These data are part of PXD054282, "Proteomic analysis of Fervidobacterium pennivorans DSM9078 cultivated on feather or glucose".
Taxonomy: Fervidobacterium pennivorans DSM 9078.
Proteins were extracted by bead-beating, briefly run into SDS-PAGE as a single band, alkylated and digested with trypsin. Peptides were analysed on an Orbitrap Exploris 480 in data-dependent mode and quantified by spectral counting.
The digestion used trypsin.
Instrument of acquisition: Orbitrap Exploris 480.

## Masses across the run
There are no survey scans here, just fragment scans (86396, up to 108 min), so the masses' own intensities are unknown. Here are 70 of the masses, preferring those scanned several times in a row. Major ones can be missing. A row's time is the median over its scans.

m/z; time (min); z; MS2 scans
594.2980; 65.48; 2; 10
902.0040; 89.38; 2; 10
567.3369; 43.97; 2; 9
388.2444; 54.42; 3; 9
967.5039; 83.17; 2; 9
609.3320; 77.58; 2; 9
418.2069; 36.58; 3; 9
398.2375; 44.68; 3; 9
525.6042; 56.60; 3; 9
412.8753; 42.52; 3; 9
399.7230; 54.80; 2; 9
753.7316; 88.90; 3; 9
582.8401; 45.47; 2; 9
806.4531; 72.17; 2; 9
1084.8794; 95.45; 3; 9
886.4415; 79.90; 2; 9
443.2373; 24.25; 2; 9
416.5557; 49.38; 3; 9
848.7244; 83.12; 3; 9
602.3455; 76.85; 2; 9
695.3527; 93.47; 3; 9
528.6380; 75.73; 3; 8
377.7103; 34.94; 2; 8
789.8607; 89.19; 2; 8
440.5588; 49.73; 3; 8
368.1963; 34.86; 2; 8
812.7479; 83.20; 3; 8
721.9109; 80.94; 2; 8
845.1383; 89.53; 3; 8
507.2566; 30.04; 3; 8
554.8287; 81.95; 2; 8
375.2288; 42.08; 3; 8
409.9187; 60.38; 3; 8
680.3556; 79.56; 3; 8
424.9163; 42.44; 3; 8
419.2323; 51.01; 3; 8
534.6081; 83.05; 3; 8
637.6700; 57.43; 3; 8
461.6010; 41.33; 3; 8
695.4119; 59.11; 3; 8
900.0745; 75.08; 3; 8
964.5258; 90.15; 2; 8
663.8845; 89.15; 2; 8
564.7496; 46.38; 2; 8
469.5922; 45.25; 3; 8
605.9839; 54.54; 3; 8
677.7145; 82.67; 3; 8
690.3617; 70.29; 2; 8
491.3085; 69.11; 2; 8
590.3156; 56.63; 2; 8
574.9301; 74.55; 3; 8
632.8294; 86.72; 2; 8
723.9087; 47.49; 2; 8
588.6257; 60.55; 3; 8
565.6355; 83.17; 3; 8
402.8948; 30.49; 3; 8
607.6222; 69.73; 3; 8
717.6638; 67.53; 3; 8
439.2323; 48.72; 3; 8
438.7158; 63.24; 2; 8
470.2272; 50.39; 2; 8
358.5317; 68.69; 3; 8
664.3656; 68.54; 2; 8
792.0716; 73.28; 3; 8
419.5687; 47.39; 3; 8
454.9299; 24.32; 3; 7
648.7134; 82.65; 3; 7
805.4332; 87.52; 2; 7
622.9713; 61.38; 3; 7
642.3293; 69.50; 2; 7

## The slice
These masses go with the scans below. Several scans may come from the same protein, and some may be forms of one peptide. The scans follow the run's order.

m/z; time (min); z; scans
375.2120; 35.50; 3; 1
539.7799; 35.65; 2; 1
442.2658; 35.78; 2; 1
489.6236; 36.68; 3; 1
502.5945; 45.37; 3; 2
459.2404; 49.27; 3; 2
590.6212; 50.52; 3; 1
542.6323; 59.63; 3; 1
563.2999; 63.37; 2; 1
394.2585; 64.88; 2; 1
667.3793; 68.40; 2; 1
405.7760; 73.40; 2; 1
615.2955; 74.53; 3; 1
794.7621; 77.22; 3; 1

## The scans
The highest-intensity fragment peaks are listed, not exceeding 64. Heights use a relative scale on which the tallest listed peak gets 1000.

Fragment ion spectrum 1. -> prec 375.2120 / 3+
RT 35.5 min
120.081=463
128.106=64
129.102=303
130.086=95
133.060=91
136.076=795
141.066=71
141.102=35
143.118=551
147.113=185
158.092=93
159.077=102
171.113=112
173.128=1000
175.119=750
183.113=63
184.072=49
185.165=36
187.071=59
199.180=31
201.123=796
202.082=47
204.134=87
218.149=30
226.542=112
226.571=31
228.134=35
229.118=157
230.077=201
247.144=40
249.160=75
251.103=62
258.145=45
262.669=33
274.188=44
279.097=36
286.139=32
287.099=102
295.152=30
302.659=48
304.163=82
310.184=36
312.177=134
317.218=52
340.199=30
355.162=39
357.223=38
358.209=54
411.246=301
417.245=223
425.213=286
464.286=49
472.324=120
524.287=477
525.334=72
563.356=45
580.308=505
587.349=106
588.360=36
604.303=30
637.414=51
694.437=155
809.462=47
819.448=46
Matched peaks: 175.119 is y1 +R; 312.177 is y2 +H; 411.246 is y3 +V; 262.669 is y4++ +I; 637.414 is y5 +L; 694.437 is y6 +G; 809.462 is y7 +D; 201.123 is b2 +SI; 158.092 is y1-NH3; 295.152 is y2-NH3; 183.113 is b2-H2O; 173.128 is a2; 286.139 is int. DGL; 287.099 is int. NDG
Rank 1: SINDGLIVHR
Reliability: very strong

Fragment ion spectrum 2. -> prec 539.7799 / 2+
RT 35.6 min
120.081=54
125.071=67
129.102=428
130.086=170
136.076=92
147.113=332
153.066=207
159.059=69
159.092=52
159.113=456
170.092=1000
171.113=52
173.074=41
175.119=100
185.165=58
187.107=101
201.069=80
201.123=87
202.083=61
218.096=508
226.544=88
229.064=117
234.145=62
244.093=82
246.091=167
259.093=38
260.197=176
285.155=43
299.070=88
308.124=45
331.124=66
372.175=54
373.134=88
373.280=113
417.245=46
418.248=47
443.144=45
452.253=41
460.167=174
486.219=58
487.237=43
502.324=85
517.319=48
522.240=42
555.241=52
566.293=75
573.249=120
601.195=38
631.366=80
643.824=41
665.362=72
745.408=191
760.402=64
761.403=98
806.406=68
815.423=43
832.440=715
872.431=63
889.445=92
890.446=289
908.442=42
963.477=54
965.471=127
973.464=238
Matched peaks: 147.113 is y1 +K; 234.145 is y2 +S; 452.253 is y4 +AF; 566.293 is y5 +N; 665.362 is y6 +V; 908.442 is y8 +NE; 965.471 is y9 +G; 171.113 is b2 +LG; 285.155 is b3 +N; 129.102 is y1-H2O; 130.086 is y1-NH3; 120.081 is F immonium
Rank 1: LGNEVNAFSK
Reliability: very strong

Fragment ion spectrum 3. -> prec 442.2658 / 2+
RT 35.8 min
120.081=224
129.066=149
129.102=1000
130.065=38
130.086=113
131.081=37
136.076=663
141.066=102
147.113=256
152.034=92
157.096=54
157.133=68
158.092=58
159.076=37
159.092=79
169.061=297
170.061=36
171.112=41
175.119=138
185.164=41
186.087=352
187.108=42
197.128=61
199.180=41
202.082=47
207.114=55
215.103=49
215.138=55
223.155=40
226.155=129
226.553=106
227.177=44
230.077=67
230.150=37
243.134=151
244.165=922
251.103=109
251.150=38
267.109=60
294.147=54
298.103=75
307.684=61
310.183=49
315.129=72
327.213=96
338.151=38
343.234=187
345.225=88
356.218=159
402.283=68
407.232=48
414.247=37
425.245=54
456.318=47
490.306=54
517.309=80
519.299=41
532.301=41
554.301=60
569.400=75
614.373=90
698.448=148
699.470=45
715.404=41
Matched peaks: 147.113 is y1 +K; 244.165 is y2 +P; 343.234 is y3 +V; 456.318 is y4 +I; 569.400 is y5 +L; 698.448 is y6 +E; 186.087 is b2 +GQ; 315.129 is b3 +E; 129.102 is y1-H2O; 130.086 is y1-NH3; 226.155 is y2-H2O; 169.061 is b2-NH3; 298.103 is b3-NH3; 158.092 is a2; 356.218 is int. ELI
Rank 1: GQELIVPK
Reliability: very strong

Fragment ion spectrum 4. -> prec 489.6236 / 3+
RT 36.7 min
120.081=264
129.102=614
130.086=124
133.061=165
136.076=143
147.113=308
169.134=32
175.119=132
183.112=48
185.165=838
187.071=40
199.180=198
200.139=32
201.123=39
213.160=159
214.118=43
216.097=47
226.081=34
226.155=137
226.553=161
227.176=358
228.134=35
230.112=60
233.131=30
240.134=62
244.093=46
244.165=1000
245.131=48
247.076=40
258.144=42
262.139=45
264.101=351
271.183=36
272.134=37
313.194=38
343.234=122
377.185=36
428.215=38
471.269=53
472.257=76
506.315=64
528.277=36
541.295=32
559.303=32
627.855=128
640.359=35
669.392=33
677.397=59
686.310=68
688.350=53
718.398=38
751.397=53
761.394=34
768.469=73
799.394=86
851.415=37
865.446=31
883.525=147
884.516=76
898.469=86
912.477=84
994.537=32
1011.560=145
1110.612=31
Compared with scan 3, this peptide measures about 583.33 Da heavier. Recurring here: that scan's y1, y2 and y3. Moved by the same mass: scan 3's b3 to 898.469 (b8 here).
Matched peaks: 147.113 is y1 +K; 244.165 is y2 +P; 343.234 is y3 +V; 883.525 is y8; 506.315 is y9++ +K; 627.855 is y11++ +NE; 677.397 is y12++ +V; 213.160 is b2 +LV; 898.469 is b8; 129.102 is y1-H2O; 130.086 is y1-NH3; 226.155 is y2-H2O; 185.165 is a2; 199.180 is int. LI-CO; 214.118 is int. VN; 216.097 is int. NE-CO; 226.081 is int. NE-H2O; 227.176 is int. LI; 240.134 is int. EK-H2O; 244.093 is int. NE; 258.144 is int. EK; 428.215 is int. GQEL
Rank 1: LVNEKGQELIVPK
Reliability: very strong

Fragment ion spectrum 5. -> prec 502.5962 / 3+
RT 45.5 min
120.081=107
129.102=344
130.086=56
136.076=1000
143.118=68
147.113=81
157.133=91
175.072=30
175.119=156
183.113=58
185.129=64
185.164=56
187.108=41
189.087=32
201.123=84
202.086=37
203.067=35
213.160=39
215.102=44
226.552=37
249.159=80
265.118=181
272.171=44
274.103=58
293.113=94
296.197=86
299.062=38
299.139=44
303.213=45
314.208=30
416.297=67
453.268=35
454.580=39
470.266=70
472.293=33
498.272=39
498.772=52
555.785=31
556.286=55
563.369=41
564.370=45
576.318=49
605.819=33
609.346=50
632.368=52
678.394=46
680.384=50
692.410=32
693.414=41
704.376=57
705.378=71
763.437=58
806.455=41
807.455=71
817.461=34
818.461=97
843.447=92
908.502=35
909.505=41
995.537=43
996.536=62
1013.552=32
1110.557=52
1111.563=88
Matched peaks: 175.119 is y1 +R; 272.171 is y2 +P; 472.293 is y4 +SI; 609.346 is y5 +H; 680.384 is y6 +A; 843.447 is y7 +Y; 1013.552 is y9 +GI; 995.537 is y9-H2O; 498.272 is y9-H2O++; 249.159 is a2; 274.103 is int. SEG; 136.076 is Y immonium
Rank 1: LYSEGIYAHSIPR
Reliability: strong

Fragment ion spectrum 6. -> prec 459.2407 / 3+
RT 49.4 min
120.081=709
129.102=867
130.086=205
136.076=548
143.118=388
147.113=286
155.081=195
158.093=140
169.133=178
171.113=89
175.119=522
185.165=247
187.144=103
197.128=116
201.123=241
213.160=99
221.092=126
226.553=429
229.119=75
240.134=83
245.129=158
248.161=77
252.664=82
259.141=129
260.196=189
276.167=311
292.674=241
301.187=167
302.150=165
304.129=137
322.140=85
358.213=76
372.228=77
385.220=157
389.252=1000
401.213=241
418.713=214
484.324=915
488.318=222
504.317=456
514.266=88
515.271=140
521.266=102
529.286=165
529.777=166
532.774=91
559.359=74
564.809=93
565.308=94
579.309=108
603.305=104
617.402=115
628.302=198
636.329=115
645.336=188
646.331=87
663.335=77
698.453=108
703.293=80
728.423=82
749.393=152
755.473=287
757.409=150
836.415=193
Matched peaks: 147.113 is y1 +K; 260.196 is y2 +L; 565.308 is y9++; 245.129 is b4++; 636.329 is b5 +F; 129.102 is y1-H2O; 130.086 is y1-NH3; 120.081 is F immonium
Rank 1: VM(+15.99)NKFFGEFLK
Reliability: weak

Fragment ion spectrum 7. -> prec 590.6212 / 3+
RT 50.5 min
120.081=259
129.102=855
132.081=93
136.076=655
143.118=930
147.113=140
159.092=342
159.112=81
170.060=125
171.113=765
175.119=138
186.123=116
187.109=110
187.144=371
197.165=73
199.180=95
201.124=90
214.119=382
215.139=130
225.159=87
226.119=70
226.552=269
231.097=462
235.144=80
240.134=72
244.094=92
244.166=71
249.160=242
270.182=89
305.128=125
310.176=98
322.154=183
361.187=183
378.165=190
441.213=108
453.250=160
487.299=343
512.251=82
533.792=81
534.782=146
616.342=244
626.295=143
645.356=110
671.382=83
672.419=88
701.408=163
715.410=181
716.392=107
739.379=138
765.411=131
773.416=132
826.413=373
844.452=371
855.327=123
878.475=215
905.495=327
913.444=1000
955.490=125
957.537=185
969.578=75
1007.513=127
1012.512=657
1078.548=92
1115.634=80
Matched peaks: 147.113 is y1 +K; 487.299 is y4 +PSR; 616.342 is y5 +E; 715.410 is y6 +V; 878.475 is y7 +Y; 1007.513 is y8 +E; 1078.548 is y9 +A; 129.102 is y1-H2O; 322.154 is a2; 136.076 is Y immonium; 159.092 is W immonium
Rank 1: WYVDQAEYVEPSRK
Reliability: very strong
Probable second peptide in the scan: KLVTDEKIAQELVER/3 at m/z 591.00, with 175.119 is y1; 645.356 is y5; 773.416 is y6; 844.452 is y7; 957.537 is y8

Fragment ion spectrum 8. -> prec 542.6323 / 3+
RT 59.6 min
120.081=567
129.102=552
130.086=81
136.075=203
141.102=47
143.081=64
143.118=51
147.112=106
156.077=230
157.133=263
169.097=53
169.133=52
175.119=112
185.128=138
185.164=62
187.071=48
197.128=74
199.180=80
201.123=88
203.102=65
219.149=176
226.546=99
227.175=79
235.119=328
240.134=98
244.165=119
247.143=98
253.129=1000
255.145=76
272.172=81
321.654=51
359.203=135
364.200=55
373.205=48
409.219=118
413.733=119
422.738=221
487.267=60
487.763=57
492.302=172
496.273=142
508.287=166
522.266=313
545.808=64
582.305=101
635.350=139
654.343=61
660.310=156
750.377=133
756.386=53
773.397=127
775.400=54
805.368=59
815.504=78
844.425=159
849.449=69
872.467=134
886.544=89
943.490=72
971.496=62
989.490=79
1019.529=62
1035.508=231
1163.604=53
Matched peaks: -
Rank 1: not identified
A peptide near this m/z would explain some peaks: LAFEKGEVDIYSPR/3 at m/z 541.95, with 175.119 is y1; 185.128 is b2; 272.172 is y2; 359.203 is y3; 522.266 is y4; 635.350 is y5; 750.377 is y6; 775.400 is b7; 849.449 is y7; 989.490 is b9; 1035.508 is y9; 1163.604 is y10

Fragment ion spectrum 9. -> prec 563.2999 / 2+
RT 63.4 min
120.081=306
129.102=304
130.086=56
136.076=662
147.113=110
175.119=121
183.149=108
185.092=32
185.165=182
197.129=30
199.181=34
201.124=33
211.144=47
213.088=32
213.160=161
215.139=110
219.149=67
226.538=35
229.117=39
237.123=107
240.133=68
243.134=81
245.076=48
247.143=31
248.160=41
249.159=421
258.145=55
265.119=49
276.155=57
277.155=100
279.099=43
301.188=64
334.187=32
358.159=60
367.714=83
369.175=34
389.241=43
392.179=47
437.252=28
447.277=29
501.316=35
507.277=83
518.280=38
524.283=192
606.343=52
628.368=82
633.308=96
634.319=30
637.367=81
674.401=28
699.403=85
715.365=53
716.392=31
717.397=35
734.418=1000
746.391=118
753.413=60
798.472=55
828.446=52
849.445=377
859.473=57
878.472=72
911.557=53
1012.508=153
Matched peaks: 175.119 is y1 +R; 437.252 is y3 +VY; 524.283 is y4 +S; 637.367 is y5 +I; 734.418 is y6 +P; 367.714 is y6++; 849.445 is y7 +D; 1012.508 is y8 +Y; 277.155 is b2 +IY; 392.179 is b3 +D; 717.397 is y6-NH3; 249.159 is a2; 183.149 is int. PI-CO; 185.092 is int. DP-CO; 201.124 is int. IS; 211.144 is int. PI; 213.088 is int. DP; 279.099 is int. YD; 136.076 is Y immonium
Rank 1: IYDPISVYR
Reliability: very strong
Probable second peptide in the scan: IEQKTDLLIDEIEK/3 at m/z 562.98, with 147.113 is y1; 243.134 is b2; 276.155 is y2; 389.241 is y3; 518.280 is y4; 633.308 is y5; 715.365 is b6; 746.391 is y6; 828.446 is b7; 859.473 is y7

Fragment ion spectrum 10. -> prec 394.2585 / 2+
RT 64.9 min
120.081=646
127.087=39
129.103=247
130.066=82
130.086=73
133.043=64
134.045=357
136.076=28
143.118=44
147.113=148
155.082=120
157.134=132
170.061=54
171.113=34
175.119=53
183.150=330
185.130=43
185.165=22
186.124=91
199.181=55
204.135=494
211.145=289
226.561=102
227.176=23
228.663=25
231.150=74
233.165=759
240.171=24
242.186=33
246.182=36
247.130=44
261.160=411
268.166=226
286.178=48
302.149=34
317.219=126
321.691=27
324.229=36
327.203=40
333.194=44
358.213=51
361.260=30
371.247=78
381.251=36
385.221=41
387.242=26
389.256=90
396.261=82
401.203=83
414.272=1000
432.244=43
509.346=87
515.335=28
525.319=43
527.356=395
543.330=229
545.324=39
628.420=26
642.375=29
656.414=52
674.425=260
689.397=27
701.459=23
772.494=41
Matched peaks: 147.113 is y1 +K; 204.135 is y2 +G; 317.219 is y3 +I; 414.272 is y4 +P; 527.356 is y5 +L; 674.425 is y6 +F; 261.160 is b2 +IF; 129.103 is y1-H2O; 130.086 is y1-NH3; 186.124 is y2-H2O; 396.261 is y4-H2O; 233.165 is a2; 143.118 is int. IG-CO; 171.113 is int. IG; 183.150 is int. LP-CO; 211.145 is int. LP; 268.166 is int. PIG; 324.229 is int. LPI; 358.213 is int. FLP; 381.251 is int. LPIG; 120.081 is F immonium
Rank 1: IFLPIGK
Reliability: very strong

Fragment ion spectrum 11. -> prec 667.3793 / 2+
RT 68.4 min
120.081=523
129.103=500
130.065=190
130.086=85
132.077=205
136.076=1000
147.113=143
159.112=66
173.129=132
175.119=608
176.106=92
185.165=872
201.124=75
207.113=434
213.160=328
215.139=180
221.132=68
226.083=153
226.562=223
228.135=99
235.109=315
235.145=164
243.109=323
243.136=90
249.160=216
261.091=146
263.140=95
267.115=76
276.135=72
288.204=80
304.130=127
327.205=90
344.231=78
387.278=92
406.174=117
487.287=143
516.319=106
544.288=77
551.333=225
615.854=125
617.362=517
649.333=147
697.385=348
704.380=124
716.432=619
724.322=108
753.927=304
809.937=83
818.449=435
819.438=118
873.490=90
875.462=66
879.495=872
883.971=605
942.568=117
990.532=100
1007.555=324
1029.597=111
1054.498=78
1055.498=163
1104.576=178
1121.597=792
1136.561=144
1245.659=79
Matched peaks: 175.119 is y1 +R; 288.204 is y2 +L; 516.319 is y4 +EV; 617.362 is y5 +T; 716.432 is y6 +V; 879.495 is y7 +Y; 1007.555 is y8 +Q; 1121.597 is y9 +N; 213.160 is b2 +VI; 327.205 is b3 +N; 818.449 is b7; 990.532 is y8-NH3; 1104.576 is y9-NH3; 185.165 is a2; 173.129 is int. VT-CO; 201.124 is int. VT; 228.135 is int. IN; 235.145 is int. YV-CO; 243.109 is int. NQ; 263.140 is int. YV; 406.174 is int. NQY; 136.076 is Y immonium
Rank 1: VINQYVTEVLR
Reliability: very strong

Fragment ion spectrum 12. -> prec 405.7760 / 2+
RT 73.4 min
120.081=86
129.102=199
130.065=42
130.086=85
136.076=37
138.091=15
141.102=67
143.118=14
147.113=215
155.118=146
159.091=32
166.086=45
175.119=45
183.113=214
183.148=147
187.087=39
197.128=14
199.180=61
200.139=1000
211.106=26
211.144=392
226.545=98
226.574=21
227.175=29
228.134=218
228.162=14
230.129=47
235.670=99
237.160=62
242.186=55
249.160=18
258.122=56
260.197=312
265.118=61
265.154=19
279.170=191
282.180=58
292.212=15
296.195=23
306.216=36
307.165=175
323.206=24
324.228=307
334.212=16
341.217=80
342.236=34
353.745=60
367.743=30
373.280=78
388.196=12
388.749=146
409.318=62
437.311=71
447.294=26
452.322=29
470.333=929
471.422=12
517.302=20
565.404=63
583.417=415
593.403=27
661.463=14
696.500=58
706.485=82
Matched peaks: 147.113 is y1 +K; 260.197 is y2 +L; 373.280 is y3 +L; 470.333 is y4 +P; 235.670 is y4++; 583.417 is y5 +L; 292.212 is y5++; 696.500 is y6 +L; 228.134 is b2 +NL; 341.217 is b3 +L; 129.102 is y1-H2O; 130.086 is y1-NH3; 242.186 is y2-H2O; 452.322 is y4-H2O; 211.106 is b2-NH3; 323.206 is b3-H2O; 200.139 is a2; 183.148 is int. LP-CO; 199.180 is int. LL-CO; 211.144 is int. LP; 227.175 is int. LL; 324.228 is int. LLP; 437.311 is int. LLPL
Rank 1: NLLPLLK
Reliability: very strong

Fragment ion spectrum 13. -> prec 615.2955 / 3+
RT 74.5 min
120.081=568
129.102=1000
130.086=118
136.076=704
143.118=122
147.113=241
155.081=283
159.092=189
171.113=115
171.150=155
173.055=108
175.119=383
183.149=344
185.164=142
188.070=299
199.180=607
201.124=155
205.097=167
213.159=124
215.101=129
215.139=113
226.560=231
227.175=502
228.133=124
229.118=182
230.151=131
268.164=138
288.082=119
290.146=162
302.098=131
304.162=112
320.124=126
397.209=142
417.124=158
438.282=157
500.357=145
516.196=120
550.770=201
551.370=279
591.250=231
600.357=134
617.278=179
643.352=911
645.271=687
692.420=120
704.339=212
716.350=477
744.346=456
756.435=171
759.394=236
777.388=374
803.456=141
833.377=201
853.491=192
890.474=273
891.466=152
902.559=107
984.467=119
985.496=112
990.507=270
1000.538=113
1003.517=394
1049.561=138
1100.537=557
Matched peaks: -
Rank 1: unidentified

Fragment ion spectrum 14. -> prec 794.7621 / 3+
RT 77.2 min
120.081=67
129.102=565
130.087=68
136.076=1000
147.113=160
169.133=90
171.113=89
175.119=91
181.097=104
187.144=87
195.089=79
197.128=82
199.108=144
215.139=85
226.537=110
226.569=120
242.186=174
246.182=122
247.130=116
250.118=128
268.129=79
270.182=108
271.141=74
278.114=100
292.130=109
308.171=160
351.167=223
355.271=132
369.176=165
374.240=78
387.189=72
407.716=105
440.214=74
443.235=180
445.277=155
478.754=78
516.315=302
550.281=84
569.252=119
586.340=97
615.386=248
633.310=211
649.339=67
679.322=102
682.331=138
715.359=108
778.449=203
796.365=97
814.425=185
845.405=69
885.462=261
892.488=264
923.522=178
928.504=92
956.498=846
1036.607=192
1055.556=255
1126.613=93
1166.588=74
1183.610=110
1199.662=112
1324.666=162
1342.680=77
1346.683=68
Matched peaks: 147.113 is y1 +K; 246.182 is y2 +V; 374.240 is y3 +Q; 445.277 is y4 +A; 516.315 is y5 +A; 615.386 is y6 +V; 778.449 is y7 +Y; 892.488 is y8 +N; 1055.556 is y9 +Y; 1183.610 is y10 +Q; 1346.683 is y11 +Y; 242.186 is b2 +IK; 355.271 is b3 +I; 923.522 is b8; 1036.607 is b9 +L; 1199.662 is b10 +Y; 129.102 is y1-H2O; 130.087 is y1-NH3; 1166.588 is y10-NH3; 169.133 is b3-H2O++; 271.141 is int. AAQ; 440.214 is int. PVEN; 136.076 is Y immonium
Rank 1: IKIPVENELYQYNYVAAQVK
Reliability: very strong

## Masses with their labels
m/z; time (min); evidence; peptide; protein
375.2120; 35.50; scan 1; SINDGLIVHR; UvrD/REP helicase (H9UE44)
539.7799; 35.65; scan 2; LGNEVNAFSK; UvrD/REP helicase (H9UE44)
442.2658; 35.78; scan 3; GQELIVPK; UvrD/REP helicase (H9UE44)
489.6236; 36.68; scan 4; LVNEKGQELIVPK; UvrD/REP helicase (H9UE44)
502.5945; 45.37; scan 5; LYSEGIYAHSIPR; UvrD/REP helicase (H9UE44)
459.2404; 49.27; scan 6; VM(+15.99)NKFFGEFLK (uncertain); UvrD/REP helicase (H9UE44), if the peptide is right
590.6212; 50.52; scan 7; WYVDQAEYVEPSRK; UvrD/REP helicase (H9UE44)
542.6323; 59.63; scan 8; unassigned; -
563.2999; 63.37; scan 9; IYDPISVYR; UvrD/REP helicase (H9UE44)
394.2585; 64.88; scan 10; IFLPIGK; UvrD/REP helicase (H9UE44)
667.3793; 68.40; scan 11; VINQYVTEVLR; UvrD/REP helicase (H9UE44)
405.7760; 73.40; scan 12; NLLPLLK; UvrD/REP helicase (H9UE44)
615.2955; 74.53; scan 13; unassigned; -
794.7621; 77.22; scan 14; IKIPVENELYQYNYVAAQVK; UvrD/REP helicase (H9UE44)

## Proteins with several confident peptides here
- Scans 1, 2, 3, 4, 5, 7, 9, 10, 11, 12 and 14: 11 peptides of UvrD/REP helicase (Ferpe_1734, H9UE44). These scans cover residues 70-80, 198-220, 300-319, 538-547, 782-791, 824-836, 846-852, 1021-1027 and 1078-1090 of its 1127 residues. Scan 6 may belong here too.